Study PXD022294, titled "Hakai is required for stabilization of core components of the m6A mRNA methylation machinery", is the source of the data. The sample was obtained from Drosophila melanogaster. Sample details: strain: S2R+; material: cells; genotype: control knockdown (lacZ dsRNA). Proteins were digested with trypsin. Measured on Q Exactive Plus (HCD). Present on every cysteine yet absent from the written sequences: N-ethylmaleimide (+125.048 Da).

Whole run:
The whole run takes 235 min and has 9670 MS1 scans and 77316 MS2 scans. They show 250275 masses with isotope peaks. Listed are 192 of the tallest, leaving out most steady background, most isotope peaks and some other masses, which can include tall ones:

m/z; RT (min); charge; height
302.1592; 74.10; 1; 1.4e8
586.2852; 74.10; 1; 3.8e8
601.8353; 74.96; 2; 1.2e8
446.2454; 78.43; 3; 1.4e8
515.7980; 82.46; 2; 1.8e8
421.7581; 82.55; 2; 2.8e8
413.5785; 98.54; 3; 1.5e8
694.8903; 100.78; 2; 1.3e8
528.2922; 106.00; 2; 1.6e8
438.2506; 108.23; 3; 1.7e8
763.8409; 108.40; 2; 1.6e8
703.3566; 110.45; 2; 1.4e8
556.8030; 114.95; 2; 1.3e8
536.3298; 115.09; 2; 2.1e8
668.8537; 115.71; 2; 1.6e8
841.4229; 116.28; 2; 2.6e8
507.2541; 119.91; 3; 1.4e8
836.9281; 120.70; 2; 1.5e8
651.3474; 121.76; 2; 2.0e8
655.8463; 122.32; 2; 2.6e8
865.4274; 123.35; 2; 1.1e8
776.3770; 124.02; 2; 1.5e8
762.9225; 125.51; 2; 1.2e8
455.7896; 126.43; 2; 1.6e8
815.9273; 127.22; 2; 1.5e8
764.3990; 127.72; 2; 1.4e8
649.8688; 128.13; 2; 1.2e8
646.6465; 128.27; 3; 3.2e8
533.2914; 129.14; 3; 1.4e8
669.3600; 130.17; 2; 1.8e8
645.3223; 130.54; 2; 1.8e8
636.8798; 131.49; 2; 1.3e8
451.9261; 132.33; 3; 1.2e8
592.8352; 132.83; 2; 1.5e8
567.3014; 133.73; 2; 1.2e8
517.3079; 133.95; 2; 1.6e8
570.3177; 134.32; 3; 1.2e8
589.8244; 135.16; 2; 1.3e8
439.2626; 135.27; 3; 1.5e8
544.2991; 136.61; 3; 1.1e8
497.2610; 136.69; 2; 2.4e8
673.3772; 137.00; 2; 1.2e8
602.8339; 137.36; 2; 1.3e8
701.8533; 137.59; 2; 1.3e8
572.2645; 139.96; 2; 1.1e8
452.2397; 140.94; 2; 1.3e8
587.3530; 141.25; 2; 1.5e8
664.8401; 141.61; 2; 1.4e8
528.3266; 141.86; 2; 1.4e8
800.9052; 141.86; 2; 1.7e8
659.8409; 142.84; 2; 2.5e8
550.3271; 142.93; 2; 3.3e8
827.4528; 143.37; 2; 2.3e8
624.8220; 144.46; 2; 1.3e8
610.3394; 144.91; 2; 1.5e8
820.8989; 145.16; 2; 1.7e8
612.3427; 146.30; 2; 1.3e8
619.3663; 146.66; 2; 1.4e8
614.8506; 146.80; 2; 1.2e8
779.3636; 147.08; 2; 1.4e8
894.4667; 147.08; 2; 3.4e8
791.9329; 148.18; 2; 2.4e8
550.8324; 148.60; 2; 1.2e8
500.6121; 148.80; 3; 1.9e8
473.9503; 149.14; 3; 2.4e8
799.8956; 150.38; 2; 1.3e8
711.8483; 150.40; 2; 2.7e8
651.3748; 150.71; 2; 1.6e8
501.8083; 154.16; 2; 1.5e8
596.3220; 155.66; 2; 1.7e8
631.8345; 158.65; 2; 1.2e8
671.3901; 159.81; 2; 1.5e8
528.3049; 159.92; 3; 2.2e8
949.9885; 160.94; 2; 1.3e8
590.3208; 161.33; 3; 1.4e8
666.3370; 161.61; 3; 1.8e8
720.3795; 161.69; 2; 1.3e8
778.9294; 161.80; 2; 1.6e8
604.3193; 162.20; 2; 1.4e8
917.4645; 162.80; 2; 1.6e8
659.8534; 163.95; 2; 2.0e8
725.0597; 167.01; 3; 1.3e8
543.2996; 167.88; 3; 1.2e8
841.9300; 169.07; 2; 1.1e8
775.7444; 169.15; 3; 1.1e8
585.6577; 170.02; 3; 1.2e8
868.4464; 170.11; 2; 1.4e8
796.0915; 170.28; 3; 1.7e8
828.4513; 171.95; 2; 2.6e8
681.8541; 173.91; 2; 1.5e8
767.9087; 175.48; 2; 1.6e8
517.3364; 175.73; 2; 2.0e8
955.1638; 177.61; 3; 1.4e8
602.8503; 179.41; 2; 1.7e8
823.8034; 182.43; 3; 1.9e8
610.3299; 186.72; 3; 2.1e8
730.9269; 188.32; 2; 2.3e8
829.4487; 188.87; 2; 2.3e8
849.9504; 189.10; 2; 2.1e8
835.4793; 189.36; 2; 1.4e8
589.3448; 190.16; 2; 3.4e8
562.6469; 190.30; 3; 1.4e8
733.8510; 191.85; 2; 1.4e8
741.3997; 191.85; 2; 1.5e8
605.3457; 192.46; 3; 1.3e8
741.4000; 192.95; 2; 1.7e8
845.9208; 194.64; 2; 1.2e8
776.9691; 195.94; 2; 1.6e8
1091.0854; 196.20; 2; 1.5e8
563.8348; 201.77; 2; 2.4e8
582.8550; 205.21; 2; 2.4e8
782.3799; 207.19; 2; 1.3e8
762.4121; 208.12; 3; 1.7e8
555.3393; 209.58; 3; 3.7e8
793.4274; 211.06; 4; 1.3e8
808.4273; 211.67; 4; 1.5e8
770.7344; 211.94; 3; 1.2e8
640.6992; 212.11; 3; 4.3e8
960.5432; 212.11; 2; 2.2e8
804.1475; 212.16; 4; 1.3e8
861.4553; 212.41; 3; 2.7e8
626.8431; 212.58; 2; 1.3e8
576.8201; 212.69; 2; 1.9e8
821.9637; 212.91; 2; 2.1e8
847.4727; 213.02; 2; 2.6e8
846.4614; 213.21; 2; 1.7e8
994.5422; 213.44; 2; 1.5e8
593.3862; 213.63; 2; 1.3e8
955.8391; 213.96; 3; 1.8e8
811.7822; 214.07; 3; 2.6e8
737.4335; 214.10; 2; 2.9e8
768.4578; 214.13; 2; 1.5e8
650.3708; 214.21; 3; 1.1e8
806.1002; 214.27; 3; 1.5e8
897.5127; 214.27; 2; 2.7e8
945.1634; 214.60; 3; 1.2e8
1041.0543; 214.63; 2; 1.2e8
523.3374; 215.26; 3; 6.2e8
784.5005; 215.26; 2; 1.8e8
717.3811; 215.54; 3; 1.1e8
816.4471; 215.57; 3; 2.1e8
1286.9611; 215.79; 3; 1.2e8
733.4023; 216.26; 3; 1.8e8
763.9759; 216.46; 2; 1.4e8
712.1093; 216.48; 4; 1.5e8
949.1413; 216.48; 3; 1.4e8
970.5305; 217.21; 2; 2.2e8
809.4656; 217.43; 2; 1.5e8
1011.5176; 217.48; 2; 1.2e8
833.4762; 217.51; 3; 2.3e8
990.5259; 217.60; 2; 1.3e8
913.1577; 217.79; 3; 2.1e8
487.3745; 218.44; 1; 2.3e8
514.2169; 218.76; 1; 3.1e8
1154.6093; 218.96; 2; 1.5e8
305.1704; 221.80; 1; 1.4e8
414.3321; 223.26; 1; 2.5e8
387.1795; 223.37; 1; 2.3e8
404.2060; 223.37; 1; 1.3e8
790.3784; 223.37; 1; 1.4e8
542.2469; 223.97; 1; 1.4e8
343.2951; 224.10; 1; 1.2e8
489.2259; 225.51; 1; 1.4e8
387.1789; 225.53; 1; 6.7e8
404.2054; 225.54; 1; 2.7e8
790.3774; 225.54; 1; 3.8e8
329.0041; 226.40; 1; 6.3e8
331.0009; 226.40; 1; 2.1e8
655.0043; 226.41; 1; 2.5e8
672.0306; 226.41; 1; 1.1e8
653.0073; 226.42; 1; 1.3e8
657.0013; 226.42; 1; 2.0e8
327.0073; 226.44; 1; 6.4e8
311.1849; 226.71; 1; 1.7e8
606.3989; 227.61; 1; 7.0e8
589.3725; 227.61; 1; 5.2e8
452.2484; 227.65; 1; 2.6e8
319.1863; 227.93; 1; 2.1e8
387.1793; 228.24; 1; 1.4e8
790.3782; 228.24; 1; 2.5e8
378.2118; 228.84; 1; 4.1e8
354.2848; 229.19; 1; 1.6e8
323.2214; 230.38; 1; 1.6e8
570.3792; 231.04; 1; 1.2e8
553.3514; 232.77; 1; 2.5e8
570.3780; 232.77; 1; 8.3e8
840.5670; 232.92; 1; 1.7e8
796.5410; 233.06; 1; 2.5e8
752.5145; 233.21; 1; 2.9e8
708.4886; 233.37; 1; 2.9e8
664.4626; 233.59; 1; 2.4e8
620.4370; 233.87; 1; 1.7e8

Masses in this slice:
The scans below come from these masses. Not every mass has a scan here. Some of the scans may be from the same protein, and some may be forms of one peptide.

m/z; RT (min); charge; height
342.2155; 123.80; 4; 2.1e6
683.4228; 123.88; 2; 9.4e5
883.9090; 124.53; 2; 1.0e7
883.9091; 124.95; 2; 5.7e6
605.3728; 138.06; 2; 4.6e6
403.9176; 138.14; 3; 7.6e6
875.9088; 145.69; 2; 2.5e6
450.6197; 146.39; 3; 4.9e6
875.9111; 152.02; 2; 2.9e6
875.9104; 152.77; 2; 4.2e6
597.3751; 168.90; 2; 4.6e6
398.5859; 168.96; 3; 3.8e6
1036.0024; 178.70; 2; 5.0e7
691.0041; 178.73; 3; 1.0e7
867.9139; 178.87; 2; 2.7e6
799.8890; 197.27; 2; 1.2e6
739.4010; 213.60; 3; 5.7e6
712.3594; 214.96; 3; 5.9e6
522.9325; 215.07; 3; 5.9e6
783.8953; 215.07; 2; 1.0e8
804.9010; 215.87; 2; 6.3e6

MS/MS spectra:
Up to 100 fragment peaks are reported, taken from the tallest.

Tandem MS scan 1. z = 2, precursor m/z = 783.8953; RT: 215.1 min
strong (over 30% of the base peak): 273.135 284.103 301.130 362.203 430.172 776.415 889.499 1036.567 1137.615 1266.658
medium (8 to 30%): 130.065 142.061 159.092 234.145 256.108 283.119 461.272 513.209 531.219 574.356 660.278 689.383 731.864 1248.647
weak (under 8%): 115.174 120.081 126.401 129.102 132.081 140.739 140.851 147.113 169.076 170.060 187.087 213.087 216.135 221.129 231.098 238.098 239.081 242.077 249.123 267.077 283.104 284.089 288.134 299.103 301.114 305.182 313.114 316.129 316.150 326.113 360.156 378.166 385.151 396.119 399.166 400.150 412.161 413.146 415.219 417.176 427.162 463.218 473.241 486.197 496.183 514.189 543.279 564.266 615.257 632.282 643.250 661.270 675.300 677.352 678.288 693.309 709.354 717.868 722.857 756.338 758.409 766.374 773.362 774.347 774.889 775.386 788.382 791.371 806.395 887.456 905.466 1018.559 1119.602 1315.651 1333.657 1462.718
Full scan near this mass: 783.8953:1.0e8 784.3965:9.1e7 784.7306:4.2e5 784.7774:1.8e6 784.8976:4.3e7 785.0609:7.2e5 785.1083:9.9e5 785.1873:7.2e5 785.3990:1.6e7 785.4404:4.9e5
Sequences that fit: {"NWETFISDIVGASK": "99%"}
Identified fragments:
147.113: y1
234.145: y2
305.182: y3
362.203: y4
461.272: y5
574.356: y6
689.383: y7
776.415: y8
889.499: y9
1036.567: y10
1137.615: y11
1266.658: y12
301.130: b2
430.172: b3
531.219: b4
678.288: b5
791.371: b6
129.102: y1-H2O
216.135: y2-H2O
758.409: y8-H2O
1018.559: y10-H2O
1119.602: y11-H2O
1248.647: y12-H2O
717.868: y13-H2O++
283.119: b2-H2O
284.103: b2-NH3
412.161: b3-H2O
413.146: b3-NH3
513.209: b4-H2O
514.189: b4-NH3
660.278: b5-H2O
773.362: b6-H2O
774.347: b6-NH3
273.135: a2
774.889: precursor-H2O++
775.386: precursor-NH3++
213.087: ET-H2O internal
221.129: TF-CO internal
231.098: ET internal
249.123: TF internal
288.134: WE-CO internal
316.129: WE internal
316.150: ISD internal
360.156: ETF-H2O internal
378.166: ETF internal
399.166: WET-H2O internal
415.219: SDIV internal
417.176: WET internal
463.218: FISD internal
120.081: F immonium
159.092: W immonium

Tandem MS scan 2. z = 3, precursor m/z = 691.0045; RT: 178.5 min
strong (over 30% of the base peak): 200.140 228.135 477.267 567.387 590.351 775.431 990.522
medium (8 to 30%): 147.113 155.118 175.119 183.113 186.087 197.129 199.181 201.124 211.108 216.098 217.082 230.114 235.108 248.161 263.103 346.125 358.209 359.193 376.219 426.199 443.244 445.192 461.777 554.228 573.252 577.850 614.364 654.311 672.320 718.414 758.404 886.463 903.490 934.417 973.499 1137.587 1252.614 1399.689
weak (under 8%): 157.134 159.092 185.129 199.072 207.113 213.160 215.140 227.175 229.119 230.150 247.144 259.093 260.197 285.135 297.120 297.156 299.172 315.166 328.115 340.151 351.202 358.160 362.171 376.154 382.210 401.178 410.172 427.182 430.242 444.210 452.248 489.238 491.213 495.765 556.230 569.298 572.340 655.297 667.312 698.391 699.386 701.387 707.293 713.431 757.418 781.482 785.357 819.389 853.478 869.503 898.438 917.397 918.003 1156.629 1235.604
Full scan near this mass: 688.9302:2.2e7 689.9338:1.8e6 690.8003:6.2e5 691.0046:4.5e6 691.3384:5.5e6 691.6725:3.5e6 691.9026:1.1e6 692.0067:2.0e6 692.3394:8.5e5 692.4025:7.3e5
Sequences that fit: {"NLSEEVFDFSQGQITQTK": "99%"}
Identified fragments:
147.113: y1
248.161: y2
376.219: y3
477.267: y4
590.351: y5
718.414: y6
775.431: y7
903.490: y8
452.248: y8++
990.522: y9
495.765: y9++
1137.587: y10
569.298: y10++
1252.614: y11
1399.689: y12
228.135: b2
315.166: b3
444.210: b4
573.252: b5
672.320: b6
819.389: b7
934.417: b8
230.150: y2-H2O
358.209: y3-H2O
359.193: y3-NH3
572.340: y5-H2O
701.387: y6-NH3
757.418: y7-H2O
758.404: y7-NH3
886.463: y8-NH3
443.244: y8-H2O++
973.499: y9-NH3
211.108: b2-NH3
297.156: b3-H2O
426.199: b4-H2O
427.182: b4-NH3
556.230: b5-NH3
654.311: b6-H2O
655.297: b6-NH3
917.397: b8-NH3
200.140: a2
183.113: LS-H2O internal
186.087: QG internal
197.129: IT-H2O internal
199.072: SE-H2O internal
201.124: LS internal
207.113: FS-CO internal
215.140: IT internal
216.098: SQ internal
217.082: SE internal
229.119: EV internal
230.114: TQ internal
235.108: FS internal
247.144: VF internal
259.093: EE internal
263.103: FD internal
299.172: GQI internal
328.115: SEE-H2O internal
340.151: EEV-H2O internal
346.125: SEE internal
358.160: EEV internal
362.171: VFD internal
401.178: SQGQ internal
410.172: FDF internal
445.192: SEEV internal
491.213: EVFD internal

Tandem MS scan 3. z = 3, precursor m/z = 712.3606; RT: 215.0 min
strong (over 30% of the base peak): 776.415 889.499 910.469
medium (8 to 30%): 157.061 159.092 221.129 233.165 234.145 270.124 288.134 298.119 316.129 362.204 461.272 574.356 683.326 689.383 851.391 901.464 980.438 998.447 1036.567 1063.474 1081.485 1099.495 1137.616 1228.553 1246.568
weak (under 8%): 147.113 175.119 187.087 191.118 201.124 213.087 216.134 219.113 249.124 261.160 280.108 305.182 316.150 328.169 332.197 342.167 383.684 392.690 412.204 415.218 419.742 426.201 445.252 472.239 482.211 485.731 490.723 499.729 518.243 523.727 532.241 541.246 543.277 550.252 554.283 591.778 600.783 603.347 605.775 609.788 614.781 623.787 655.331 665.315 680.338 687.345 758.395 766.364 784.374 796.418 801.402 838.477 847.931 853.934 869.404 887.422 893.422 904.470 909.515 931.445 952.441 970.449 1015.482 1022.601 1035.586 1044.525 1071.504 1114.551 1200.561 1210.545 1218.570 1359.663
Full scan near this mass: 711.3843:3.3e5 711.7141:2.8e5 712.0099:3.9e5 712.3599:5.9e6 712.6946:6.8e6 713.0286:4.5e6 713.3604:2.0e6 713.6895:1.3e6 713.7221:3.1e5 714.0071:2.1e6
Relative to scan 1, the neutral mass is about 568.28 Da heavier. Shared peaks include that scan's y4, y5, y6, y7, y8, y9, y10 and y11. Shifted by that mass: scan 1's b2 to 869.404 (b6 here), b3 to 998.447 (b7 here), b4 to 1099.495 (b8 here), b5 to 1246.568 (b9 here).
Sequences that fit: {"EWPRNWETFISDIVGASK": "90%"}
Identified fragments:
147.113: y1
234.145: y2
305.182: y3
362.204: y4
461.272: y5
574.356: y6
689.383: y7
776.415: y8
889.499: y9
445.252: y9++
1036.567: y10
1137.616: y11
910.469: y16++
316.129: b2
683.326: b5
342.167: b5++
869.404: b6
998.447: b7
499.729: b7++
1099.495: b8
550.252: b8++
1246.568: b9
623.787: b9++
216.134: y2-H2O
901.464: y16-H2O++
298.119: b2-H2O
665.315: b5-H2O
851.391: b6-H2O
426.201: b6-H2O++
980.438: b7-H2O
490.723: b7-H2O++
1081.485: b8-H2O
541.246: b8-H2O++
1228.553: b9-H2O
614.781: b9-H2O++
288.134: a2
655.331: a5
970.449: a7
1071.504: a8
1218.570: a9
201.124: IS internal
221.129: TF-CO internal
233.165: FI-CO internal
249.124: TF internal
261.160: FI internal
316.150: ISD internal
415.218: SDIV internal
554.283: WPRN internal
784.374: PRNWET internal
159.092: W immonium

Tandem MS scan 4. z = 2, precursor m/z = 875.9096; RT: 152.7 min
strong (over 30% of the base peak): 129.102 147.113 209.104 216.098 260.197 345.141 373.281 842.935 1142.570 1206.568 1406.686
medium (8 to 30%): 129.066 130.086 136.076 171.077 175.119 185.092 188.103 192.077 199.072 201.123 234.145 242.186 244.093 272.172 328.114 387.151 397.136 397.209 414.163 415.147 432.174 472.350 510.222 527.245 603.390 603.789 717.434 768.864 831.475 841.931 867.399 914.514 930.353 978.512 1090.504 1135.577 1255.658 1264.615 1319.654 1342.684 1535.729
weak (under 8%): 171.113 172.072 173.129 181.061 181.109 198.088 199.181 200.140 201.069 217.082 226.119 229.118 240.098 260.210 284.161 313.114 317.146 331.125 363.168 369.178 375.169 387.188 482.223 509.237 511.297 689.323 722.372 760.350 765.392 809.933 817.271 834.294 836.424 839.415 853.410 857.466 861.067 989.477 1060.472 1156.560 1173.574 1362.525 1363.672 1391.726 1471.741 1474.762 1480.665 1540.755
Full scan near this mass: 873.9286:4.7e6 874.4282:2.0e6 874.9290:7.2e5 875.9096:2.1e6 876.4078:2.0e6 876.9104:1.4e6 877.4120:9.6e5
Sequences that fit: {"TNESLCM[Oxidation]NNMVILK": "99%"}
Identified fragments:
147.113: y1
260.197: y2
373.281: y3
472.350: y4
603.390: y5
717.434: y6
831.475: y7
978.512: y8
1206.568: y9
603.789: y9++
1319.654: y10
1406.686: y11
1535.729: y12
216.098: b2
345.141: b3
432.174: b4
129.102: y1-H2O
130.086: y1-NH3
242.186: y2-H2O
914.514: y8-CH4SO
1142.570: y9-CH4SO
1255.658: y10-CH4SO
1342.684: y11-CH4SO
198.088: b2-H2O
199.072: b2-NH3
328.114: b3-NH3
414.163: b4-H2O
415.147: b4-NH3
527.245: b5-H2O
188.103: a2
317.146: a3
867.399: precursor-NH3++
173.129: SL-CO internal
201.123: SL internal
217.082: ES internal
244.093: NE internal
313.114: NES-H2O internal
331.125: NES internal

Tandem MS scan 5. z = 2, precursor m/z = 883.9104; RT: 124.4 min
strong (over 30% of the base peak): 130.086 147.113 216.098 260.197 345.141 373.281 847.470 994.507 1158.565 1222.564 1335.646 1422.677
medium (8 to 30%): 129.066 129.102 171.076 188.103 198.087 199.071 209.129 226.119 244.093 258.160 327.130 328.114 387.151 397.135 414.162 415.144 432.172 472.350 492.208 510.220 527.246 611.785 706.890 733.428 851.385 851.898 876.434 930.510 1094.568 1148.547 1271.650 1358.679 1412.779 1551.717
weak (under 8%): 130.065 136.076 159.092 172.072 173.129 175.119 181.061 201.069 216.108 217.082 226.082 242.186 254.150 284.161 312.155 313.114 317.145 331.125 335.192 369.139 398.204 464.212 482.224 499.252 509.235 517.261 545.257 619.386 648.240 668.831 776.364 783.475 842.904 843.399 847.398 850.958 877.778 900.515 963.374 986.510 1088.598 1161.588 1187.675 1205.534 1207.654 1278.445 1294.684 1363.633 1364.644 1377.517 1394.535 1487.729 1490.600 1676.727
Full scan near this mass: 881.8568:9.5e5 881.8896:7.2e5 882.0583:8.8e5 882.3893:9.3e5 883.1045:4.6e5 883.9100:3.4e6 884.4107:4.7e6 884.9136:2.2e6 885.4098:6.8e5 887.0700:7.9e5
Compared with scan 4, this peptide measures about 16.00 Da heavier. Recurring here: scan 4's b2, b3, b4, y1, y2, y3 and y4. Moved by the same mass: scan 4's y5 to 619.386, y6 to 733.428, y7 to 847.470, y8 to 994.507, y9 to 1222.564.
Sequences that fit: {"TNESLCM[Oxidation]NNM[Oxidation]VILK": "99%"}
Identified fragments:
147.113: y1
260.197: y2
373.281: y3
472.350: y4
619.386: y5
733.428: y6
847.470: y7
994.507: y8
1222.564: y9
611.785: y9++
1335.646: y10
1422.677: y11
1551.717: y12
776.364: y12++
216.098: b2
345.141: b3
432.172: b4
545.257: b5
1394.535: b11
129.102: y1-H2O
130.086: y1-NH3
242.186: y2-H2O
783.475: y7-CH4SO
930.510: y8-CH4SO
1158.565: y9-CH4SO
1205.534: y9-NH3
1271.650: y10-CH4SO
1358.679: y11-CH4SO
1487.729: y12-CH4SO
198.087: b2-H2O
199.071: b2-NH3
327.130: b3-H2O
328.114: b3-NH3
414.162: b4-H2O
415.144: b4-NH3
527.246: b5-H2O
1278.445: b10-NH3
1377.517: b11-NH3
1490.600: b12-NH3
188.103: a2
317.145: a3
517.261: a5
217.082: ES internal
226.082: NE-H2O internal
244.093: NE internal
313.114: NES-H2O internal
331.125: NES internal

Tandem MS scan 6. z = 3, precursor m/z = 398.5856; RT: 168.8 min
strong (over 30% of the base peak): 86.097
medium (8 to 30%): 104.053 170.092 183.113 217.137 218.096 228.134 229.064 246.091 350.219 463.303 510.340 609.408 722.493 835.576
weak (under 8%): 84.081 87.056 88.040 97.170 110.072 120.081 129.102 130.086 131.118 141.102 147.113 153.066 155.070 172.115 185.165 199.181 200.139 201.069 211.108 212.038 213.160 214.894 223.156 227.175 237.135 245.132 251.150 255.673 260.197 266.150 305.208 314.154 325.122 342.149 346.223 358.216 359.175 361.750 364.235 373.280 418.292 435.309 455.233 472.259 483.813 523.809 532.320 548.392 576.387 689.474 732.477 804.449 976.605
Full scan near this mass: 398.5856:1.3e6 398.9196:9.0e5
Sequences that fit: {"LNMILVHILK": "99%"}
Identified fragments:
147.113: y1
260.197: y2
373.280: y3
510.340: y4
255.673: y4++
609.408: y5
305.208: y5++
722.493: y6
361.750: y6++
835.576: y7
418.292: y7++
483.813: y8++
228.134: b2
359.175: b3
472.259: b4
129.102: y1-H2O
130.086: y1-NH3
532.320: y9-NH3++
211.108: b2-NH3
342.149: b3-NH3
455.233: b4-NH3
804.449: b7-NH3
200.139: a2
185.165: LV-CO internal
199.181: IL-CO internal
213.160: LV internal
217.137: MI-CO internal
218.096: NM-CO internal
223.156: HI-CO internal
227.175: IL internal
237.135: VH internal
245.132: MI internal
246.091: NM internal
251.150: HI internal
350.219: LVH internal
358.216: MIL internal
364.235: HIL internal
463.303: ILVH internal
84.081: K-NH3 immonium
86.097: L/I immonium
87.056: N immonium
104.053: M immonium
110.072: H immonium

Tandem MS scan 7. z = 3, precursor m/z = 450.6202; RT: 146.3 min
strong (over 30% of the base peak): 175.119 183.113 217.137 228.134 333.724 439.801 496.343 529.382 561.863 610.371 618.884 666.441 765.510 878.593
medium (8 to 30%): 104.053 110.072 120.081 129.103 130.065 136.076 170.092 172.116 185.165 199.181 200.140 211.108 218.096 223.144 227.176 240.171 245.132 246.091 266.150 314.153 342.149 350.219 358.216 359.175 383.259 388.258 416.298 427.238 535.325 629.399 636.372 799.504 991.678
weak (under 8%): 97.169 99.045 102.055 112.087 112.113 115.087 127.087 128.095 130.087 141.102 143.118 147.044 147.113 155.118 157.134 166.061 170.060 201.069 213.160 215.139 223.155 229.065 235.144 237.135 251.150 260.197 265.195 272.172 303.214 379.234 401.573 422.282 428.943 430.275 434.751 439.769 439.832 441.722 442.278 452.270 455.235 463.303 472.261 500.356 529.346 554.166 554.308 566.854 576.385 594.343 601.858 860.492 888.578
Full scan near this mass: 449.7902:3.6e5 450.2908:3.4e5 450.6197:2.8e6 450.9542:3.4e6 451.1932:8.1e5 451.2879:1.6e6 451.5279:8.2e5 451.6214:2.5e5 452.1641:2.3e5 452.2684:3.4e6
Compared with scan 6, this peptide measures about 156.10 Da heavier. The peaks in common include scan 6's b2, b3 and b4. Shifted by that mass, divided by the ion's charge: that scan's y1 to 303.214 (y2 here), y2 to 416.298 (y3 here), y3 to 529.382 (y4 here), y4 to 666.441 (y5 here), y4++ to 333.724 (y5++ here).
Sequences that fit: {"LNMILVHILKR": "99%"}
Identified fragments:
175.119: y1
303.214: y2
416.298: y3
529.382: y4
265.195: y4++
666.441: y5
333.724: y5++
765.510: y6
383.259: y6++
878.593: y7
439.801: y7++
991.678: y8
496.343: y8++
561.863: y9++
618.884: y10++
228.134: b2
359.175: b3
472.261: b4
610.371: y10-NH3++
211.108: b2-NH3
342.149: b3-NH3
455.235: b4-NH3
200.140: a2
185.165: LV-CO internal
199.181: IL-CO internal
213.160: LV internal
217.137: MI-CO internal
218.096: NM-CO internal
223.155: HI-CO internal
227.176: IL internal
237.135: VH internal
245.132: MI internal
246.091: NM internal
251.150: HI internal
350.219: LVH internal
358.216: MIL internal
463.303: ILVH internal
104.053: M immonium
110.072: H immonium
112.087: R-NH3 immonium

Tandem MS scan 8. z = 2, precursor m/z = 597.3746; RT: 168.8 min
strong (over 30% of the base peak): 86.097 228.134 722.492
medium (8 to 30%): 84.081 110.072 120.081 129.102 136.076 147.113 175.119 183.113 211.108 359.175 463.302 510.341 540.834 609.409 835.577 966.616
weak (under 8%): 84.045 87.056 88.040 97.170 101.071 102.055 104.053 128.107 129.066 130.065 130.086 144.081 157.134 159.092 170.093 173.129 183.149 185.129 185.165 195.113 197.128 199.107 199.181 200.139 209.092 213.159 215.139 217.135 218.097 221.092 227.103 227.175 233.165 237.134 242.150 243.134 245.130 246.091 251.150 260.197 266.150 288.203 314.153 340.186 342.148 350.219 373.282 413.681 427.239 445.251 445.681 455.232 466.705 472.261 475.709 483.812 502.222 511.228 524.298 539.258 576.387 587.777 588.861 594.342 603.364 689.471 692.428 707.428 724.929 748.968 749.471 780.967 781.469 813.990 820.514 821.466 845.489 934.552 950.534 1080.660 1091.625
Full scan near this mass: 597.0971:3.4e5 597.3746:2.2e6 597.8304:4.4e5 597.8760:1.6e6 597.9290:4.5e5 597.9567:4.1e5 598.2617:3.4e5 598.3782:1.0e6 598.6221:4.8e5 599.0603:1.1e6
The same neutral mass as scan 6, in a different charge state and at about the same time. The peaks in common include that scan's y1, y2, y3, y4, y5, y6, y7 and y8++.
Sequences that fit: {"LNMILVHILK": "99%"}
Identified fragments:
147.113: y1
260.197: y2
373.282: y3
510.341: y4
609.409: y5
722.492: y6
835.577: y7
966.616: y8
483.812: y8++
1080.660: y9
540.834: y9++
228.134: b2
359.175: b3
472.261: b4
821.466: b7
934.552: b8
129.102: y1-H2O
130.086: y1-NH3
211.108: b2-NH3
342.148: b3-NH3
455.232: b4-NH3
200.139: a2
588.861: precursor-NH3++
185.165: LV-CO internal
199.181: IL-CO internal
213.159: LV internal
217.135: MI-CO internal
218.097: NM-CO internal
227.175: IL internal
237.134: VH internal
245.130: MI internal
246.091: NM internal
251.150: HI internal
350.219: LVH internal
463.302: ILVH internal
84.081: K-NH3 immonium
86.097: L/I immonium
87.056: N immonium
104.053: M immonium
110.072: H immonium

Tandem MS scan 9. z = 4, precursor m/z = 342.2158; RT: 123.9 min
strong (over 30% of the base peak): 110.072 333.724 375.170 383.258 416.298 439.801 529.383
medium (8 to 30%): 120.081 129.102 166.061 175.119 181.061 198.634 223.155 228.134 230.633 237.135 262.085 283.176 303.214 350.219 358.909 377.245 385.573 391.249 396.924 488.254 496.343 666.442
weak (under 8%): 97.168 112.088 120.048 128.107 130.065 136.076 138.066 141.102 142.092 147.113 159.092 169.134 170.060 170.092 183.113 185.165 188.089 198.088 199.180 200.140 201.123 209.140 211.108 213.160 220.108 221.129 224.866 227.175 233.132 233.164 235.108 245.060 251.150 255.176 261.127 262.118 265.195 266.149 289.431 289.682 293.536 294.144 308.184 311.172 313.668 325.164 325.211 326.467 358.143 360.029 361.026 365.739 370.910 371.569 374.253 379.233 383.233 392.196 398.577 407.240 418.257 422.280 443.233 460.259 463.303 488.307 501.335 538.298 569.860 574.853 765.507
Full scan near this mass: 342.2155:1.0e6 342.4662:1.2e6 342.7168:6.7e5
Compared with scan 7, the neutral mass is about 16.00 Da heavier. Recurring here: that scan's y4, y4++, y5, y5++, y6, y6++, y7++ and y8++. Moved by the same mass, divided by the ion's charge: scan 7's b3 to 375.170, b4 to 488.254, y9++ to 569.860.
Sequences that fit: {"LNM[Oxidation]ILVHILKR": "99%"}
Identified fragments:
175.119: y1
303.214: y2
416.298: y3
529.383: y4
265.195: y4++
666.442: y5
333.724: y5++
765.507: y6
383.258: y6++
439.801: y7++
293.536: y7+++
496.343: y8++
569.860: y9++
418.257: y10+++
228.134: b2
375.170: b3
488.254: b4
325.211: y5-NH3++
211.108: b2-NH3
311.172: b3-CH4SO
358.143: b3-NH3
200.140: a2
460.259: a4
185.165: LV-CO internal
199.180: IL-CO internal
209.140: VH-CO internal
213.160: LV internal
223.155: HI-CO internal
227.175: IL internal
233.132: M[Oxidation]I-CO internal
237.135: VH internal
251.150: HI internal
261.127: M[Oxidation]I internal
262.085: NM[Oxidation] internal
350.219: LVH internal
463.303: ILVH internal
110.072: H immonium
112.088: R-NH3 immonium

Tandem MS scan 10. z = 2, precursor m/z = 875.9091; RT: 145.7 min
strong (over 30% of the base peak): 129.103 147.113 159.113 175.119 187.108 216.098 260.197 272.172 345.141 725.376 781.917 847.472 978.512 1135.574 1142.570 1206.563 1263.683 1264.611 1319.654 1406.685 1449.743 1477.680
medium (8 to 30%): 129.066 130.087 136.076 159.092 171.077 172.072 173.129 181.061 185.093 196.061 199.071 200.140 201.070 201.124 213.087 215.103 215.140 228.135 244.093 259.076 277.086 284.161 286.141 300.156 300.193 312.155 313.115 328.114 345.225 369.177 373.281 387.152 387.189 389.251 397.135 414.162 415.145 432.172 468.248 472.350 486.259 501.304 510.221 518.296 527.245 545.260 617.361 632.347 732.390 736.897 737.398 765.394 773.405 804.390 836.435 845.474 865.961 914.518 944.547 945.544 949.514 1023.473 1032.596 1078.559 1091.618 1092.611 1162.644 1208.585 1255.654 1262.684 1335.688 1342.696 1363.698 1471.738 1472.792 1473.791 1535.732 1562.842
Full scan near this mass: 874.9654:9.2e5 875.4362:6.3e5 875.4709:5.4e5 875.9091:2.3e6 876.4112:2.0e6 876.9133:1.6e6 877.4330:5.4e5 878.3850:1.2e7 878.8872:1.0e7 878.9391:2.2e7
Same precursor as scan 4, but 7 min earlier. A modification may sit on another residue here, which would move the fragments between the two sites. The peaks in common include that scan's y2, y3, y4, y8, y9, y10, y11 and y12.
Sequences that fit: {"TNESLCMNNM[Oxidation]VILK": "98%"}
Identified fragments:
147.113: y1
260.197: y2
373.281: y3
472.350: y4
847.472: y7
978.512: y8
1206.563: y9
1319.654: y10
1406.685: y11
1535.732: y12
216.098: b2
345.141: b3
432.172: b4
545.260: b5
129.103: y1-H2O
130.087: y1-NH3
914.518: y8-CH4SO
1142.570: y9-CH4SO
1255.654: y10-CH4SO
1342.696: y11-CH4SO
1471.738: y12-CH4SO
199.071: b2-NH3
328.114: b3-NH3
414.162: b4-H2O
415.145: b4-NH3
527.245: b5-H2O
Likely interfering peptide: SVLGEGNFVLDVENKK, 2+, precursor 874.47. Ions: b2 187.108, b3 300.193, y3 389.251, b5 486.259, y4 518.296, y5 617.361, y6 732.390, b8 804.390, y7 845.474, y8 944.547, y9 1091.618

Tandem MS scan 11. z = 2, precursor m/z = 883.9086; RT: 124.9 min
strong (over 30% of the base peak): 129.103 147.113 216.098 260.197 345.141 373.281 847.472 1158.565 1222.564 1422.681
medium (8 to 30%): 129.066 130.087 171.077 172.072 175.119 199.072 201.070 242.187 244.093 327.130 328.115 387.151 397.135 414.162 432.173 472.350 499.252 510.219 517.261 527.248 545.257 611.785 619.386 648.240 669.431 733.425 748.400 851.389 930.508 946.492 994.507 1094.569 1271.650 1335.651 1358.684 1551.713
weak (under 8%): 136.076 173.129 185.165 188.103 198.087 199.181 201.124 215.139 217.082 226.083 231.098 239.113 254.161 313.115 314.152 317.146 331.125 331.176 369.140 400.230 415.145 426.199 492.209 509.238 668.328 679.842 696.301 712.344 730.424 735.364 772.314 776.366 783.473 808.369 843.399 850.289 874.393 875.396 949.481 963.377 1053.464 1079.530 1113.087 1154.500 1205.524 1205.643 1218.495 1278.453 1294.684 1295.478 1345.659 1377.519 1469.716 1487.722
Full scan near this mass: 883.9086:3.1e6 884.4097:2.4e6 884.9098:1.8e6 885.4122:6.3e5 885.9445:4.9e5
The same precursor as scan 5 and at about the same time. The peaks in common include scan 5's y7, y8, y9, y9++, y10, y11, y12 and y12++.
Sequences that fit: {"TNESLCM[Oxidation]NNM[Oxidation]VILK": "99%"}
Identified fragments:
147.113: y1
260.197: y2
373.281: y3
472.350: y4
619.386: y5
733.425: y6
847.472: y7
994.507: y8
1222.564: y9
611.785: y9++
1335.651: y10
668.328: y10++
1422.681: y11
1551.713: y12
776.366: y12++
216.098: b2
345.141: b3
432.173: b4
545.257: b5
1295.478: b10
129.103: y1-H2O
130.087: y1-NH3
242.187: y2-H2O
669.431: y6-CH4SO
783.473: y7-CH4SO
930.508: y8-CH4SO
1158.565: y9-CH4SO
1271.650: y10-CH4SO
1358.684: y11-CH4SO
1487.722: y12-CH4SO
198.087: b2-H2O
199.072: b2-NH3
327.130: b3-H2O
328.115: b3-NH3
414.162: b4-H2O
415.145: b4-NH3
527.248: b5-H2O
1278.453: b10-NH3
1377.519: b11-NH3
188.103: a2
317.146: a3
517.261: a5
875.396: precursor-NH3++
173.129: SL-CO internal
201.124: SL internal
217.082: ES internal
226.083: NE-H2O internal
244.093: NE internal
313.115: NES-H2O internal
331.125: NES internal

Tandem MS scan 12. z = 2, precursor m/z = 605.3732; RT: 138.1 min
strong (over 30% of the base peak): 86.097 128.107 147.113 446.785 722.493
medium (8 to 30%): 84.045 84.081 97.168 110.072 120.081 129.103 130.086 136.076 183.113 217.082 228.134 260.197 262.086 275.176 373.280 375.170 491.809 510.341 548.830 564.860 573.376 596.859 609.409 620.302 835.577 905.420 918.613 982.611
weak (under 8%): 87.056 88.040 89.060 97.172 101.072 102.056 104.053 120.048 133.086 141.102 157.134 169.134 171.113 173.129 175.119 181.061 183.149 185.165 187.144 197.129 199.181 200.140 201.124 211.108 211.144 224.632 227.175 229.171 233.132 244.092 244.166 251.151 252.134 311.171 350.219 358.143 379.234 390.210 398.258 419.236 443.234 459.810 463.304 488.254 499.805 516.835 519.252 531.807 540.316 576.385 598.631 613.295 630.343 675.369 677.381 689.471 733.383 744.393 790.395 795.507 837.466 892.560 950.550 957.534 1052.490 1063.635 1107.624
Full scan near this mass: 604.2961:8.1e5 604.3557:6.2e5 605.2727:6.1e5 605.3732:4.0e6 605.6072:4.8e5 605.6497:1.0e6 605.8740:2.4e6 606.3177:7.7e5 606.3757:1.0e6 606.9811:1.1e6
Compared with scan 6, this peptide measures about 16.00 Da heavier. Shared peaks include that scan's b2, y1, y2, y3, y4, y5, y6 and y7. Moved by the same mass, divided by the ion's charge: scan 6's b3 to 375.170, b4 to 488.254, y8++ to 491.809.
Sequences that fit: {"LNM[Oxidation]ILVHILK": "99%"}
Identified fragments:
147.113: y1
260.197: y2
373.280: y3
510.341: y4
609.409: y5
722.493: y6
835.577: y7
982.611: y8
491.809: y8++
548.830: y9++
228.134: b2
375.170: b3
488.254: b4
837.466: b7
419.236: b7++
950.550: b8
1063.635: b9
129.103: y1-H2O
130.086: y1-NH3
918.613: y8-CH4SO
459.810: y8-CH4SO++
516.835: y9-CH4SO++
540.316: y9-NH3++
211.108: b2-NH3
311.171: b3-CH4SO
358.143: b3-NH3
200.140: a2
573.376: precursor-CH4SO++
596.859: precursor-NH3++
199.181: IL-CO internal
227.175: IL internal
251.151: HI internal
262.086: NM[Oxidation] internal
350.219: LVH internal
463.304: ILVH internal
84.081: K-NH3 immonium
86.097: L/I immonium
87.056: N immonium
104.053: M immonium
110.072: H immonium

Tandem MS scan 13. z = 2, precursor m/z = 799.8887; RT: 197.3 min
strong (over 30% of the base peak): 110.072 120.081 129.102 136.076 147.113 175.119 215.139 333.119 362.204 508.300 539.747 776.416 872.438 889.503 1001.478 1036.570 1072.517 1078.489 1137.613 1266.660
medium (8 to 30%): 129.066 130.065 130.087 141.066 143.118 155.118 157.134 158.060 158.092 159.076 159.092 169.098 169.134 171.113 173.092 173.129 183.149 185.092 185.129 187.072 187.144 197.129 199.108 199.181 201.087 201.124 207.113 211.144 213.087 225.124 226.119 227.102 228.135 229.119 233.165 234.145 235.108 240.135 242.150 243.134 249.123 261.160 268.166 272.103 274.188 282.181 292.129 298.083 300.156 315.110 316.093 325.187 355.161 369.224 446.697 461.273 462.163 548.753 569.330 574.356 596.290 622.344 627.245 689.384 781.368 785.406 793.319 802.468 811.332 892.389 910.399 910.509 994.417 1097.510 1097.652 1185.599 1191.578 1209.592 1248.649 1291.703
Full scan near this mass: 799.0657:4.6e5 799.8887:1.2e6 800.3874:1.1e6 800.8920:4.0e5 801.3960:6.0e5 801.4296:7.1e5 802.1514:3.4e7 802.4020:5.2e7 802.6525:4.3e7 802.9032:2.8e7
Compared with scan 1, the neutral mass is about 31.99 Da heavier. The peaks in common include scan 1's y5, y6, y7, y8, y9, y10, y11 and y12. Shifted by that mass: scan 1's b2 to 333.119, b3 to 462.163.
Sequences that fit: {"NW[Dioxidation]ETFISDIVGASK": "90%"}
Identified fragments:
147.113: y1
234.145: y2
362.204: y4
461.273: y5
574.356: y6
689.384: y7
776.416: y8
889.503: y9
1036.570: y10
1137.613: y11
1266.660: y12
333.119: b2
462.163: b3
910.399: b7
129.102: y1-H2O
130.087: y1-NH3
1248.649: y12-H2O
315.110: b2-H2O
316.093: b2-NH3
892.389: b7-H2O
228.135: VGA internal
120.081: F immonium
159.092: W immonium

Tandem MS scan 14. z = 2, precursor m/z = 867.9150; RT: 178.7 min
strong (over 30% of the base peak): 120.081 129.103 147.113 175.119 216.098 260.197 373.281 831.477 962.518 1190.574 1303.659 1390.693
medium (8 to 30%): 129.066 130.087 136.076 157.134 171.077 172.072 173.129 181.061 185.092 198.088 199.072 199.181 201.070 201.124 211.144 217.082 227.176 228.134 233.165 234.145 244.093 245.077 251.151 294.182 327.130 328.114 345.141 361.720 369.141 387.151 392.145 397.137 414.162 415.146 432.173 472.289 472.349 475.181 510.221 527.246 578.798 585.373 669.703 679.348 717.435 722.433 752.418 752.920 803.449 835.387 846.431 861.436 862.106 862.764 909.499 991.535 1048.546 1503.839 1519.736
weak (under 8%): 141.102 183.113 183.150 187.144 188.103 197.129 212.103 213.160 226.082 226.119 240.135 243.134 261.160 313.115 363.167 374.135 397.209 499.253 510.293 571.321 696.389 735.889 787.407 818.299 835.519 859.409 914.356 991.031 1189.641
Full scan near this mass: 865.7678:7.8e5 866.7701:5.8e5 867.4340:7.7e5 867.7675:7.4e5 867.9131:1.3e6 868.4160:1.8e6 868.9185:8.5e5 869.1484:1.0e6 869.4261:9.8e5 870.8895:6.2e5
Relative to scan 10, this peptide measures about 15.99 Da lighter. Shared peaks include scan 10's b2, b3, b4, y1, y2, y3 and y4. Moved by the same mass: that scan's y7 to 831.477, y8 to 962.518, y9 to 1190.574, y10 to 1303.659, y11 to 1390.693.
Sequences that fit: {"TNESLCMNNMVILK": "99%"}
Identified fragments:
147.113: y1
260.197: y2
373.281: y3
472.349: y4
717.435: y6
831.477: y7
962.518: y8
1190.574: y9
1303.659: y10
1390.693: y11
1519.736: y12
216.098: b2
345.141: b3
432.173: b4
129.103: y1-H2O
130.087: y1-NH3
198.088: b2-H2O
199.072: b2-NH3
327.130: b3-H2O
328.114: b3-NH3
414.162: b4-H2O
415.146: b4-NH3
527.246: b5-H2O
188.103: a2
859.409: precursor-NH3++
173.129: SL-CO internal
183.113: SL-H2O internal
199.181: IL-CO internal
201.124: SL internal
213.160: VI internal
217.082: ES internal
226.082: NE-H2O internal
227.176: IL internal
244.093: NE internal

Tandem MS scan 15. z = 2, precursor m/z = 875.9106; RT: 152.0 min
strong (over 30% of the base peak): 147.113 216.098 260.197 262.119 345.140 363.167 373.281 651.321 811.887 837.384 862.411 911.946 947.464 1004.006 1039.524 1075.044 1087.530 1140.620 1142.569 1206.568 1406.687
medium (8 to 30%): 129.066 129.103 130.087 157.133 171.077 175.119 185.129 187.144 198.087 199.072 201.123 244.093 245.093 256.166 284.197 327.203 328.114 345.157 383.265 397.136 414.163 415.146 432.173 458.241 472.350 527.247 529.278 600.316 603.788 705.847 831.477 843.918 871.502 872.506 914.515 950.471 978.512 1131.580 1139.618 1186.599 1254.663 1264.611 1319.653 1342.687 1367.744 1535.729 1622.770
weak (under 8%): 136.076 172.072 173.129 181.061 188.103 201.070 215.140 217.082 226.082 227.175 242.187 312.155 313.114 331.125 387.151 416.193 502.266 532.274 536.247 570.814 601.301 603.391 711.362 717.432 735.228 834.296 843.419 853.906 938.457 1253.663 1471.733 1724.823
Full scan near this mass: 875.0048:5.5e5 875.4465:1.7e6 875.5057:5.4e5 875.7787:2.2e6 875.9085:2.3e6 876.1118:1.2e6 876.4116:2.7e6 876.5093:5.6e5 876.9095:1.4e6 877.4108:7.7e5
The same precursor as scan 4. Shared peaks include that scan's y6, y7, y8, y9, y9++, y10, y11 and y12.
Sequences that fit: {"TNESLCM[Oxidation]NNMVILK": "99%"}
Identified fragments:
147.113: y1
260.197: y2
373.281: y3
472.350: y4
603.391: y5
717.432: y6
831.477: y7
978.512: y8
1206.568: y9
603.788: y9++
1319.653: y10
1406.687: y11
1535.729: y12
216.098: b2
345.140: b3
432.173: b4
129.103: y1-H2O
130.087: y1-NH3
242.187: y2-H2O
914.515: y8-CH4SO
1142.569: y9-CH4SO
1342.687: y11-CH4SO
1471.733: y12-CH4SO
198.087: b2-H2O
199.072: b2-NH3
328.114: b3-NH3
414.163: b4-H2O
415.146: b4-NH3
527.247: b5-H2O
188.103: a2
843.918: precursor-CH4SO++
313.114: NES-H2O internal
331.125: NES internal
345.157: NMV internal
458.241: NMVI internal

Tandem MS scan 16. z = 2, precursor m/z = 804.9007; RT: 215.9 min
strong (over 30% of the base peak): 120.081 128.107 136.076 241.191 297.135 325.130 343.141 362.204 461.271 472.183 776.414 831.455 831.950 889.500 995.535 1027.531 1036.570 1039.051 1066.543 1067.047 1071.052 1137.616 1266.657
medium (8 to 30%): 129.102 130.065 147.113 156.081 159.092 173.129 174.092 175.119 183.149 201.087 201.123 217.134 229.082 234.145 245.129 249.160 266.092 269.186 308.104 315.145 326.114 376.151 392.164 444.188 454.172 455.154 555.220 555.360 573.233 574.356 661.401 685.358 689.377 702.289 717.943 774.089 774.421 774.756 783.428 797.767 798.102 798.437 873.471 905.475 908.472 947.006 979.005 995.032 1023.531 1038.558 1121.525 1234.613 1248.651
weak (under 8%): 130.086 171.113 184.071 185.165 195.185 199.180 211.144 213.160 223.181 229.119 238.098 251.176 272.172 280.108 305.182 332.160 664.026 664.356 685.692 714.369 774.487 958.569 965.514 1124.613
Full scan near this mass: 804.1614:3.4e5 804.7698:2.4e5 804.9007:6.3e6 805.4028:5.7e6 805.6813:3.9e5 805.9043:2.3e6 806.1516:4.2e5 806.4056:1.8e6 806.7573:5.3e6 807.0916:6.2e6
Sequences that fit: {"[Acetyl]-NWETFISDIVGASK": "40%", "something else": "60%"}
Identified fragments:
147.113: y1
234.145: y2
305.182: y3
362.204: y4
461.271: y5
574.356: y6
689.377: y7
776.414: y8
889.500: y9
1036.570: y10
1137.616: y11
1266.657: y12
343.141: b2
472.183: b3
573.233: b4
129.102: y1-H2O
130.086: y1-NH3
1248.651: y12-H2O
325.130: b2-H2O
326.114: b2-NH3
454.172: b3-H2O
455.154: b3-NH3
555.220: b4-H2O
702.289: b5-H2O
315.145: a2
444.188: a3
120.081: F immonium
159.092: W immonium

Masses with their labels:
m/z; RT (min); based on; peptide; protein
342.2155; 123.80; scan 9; LNM[Oxidation]ILVHILKR; emb
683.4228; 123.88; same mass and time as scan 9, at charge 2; LNM[Oxidation]ILVHILKR; emb
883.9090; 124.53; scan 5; TNESLCM[Oxidation]NNM[Oxidation]VILK; emb
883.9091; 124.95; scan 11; TNESLCM[Oxidation]NNM[Oxidation]VILK; emb
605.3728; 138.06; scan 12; LNM[Oxidation]ILVHILK; emb
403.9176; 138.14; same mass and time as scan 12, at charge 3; LNM[Oxidation]ILVHILK; emb
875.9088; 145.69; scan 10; TNESLCMNNM[Oxidation]VILK; emb
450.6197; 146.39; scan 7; LNMILVHILKR; emb
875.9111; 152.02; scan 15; TNESLCM[Oxidation]NNMVILK; emb
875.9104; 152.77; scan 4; TNESLCM[Oxidation]NNMVILK; emb
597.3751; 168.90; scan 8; LNMILVHILK; emb
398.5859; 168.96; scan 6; LNMILVHILK; emb
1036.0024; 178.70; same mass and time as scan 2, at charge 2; NLSEEVFDFSQGQITQTK; emb
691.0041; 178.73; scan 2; NLSEEVFDFSQGQITQTK; emb
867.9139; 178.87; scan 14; TNESLCMNNMVILK; emb
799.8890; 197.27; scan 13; NW[Dioxidation]ETFISDIVGASK; emb
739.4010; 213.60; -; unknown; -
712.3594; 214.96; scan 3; EWPRNWETFISDIVGASK; emb
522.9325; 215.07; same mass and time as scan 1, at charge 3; NWETFISDIVGASK; emb
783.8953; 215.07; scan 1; NWETFISDIVGASK; emb
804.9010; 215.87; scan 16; [Acetyl]-NWETFISDIVGASK (only a guess); emb, if the peptide is right

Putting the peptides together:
- Scans 1, 2, 3, 4, 5, 6, 7, 8, 9, 10, 11, 12, 13, 14 and 15: 6 peptides of Exportin-1 (emb, Q9TVM2). These scans cover residues 127-187 of its 1063 residues. Scan 16 may belong here too.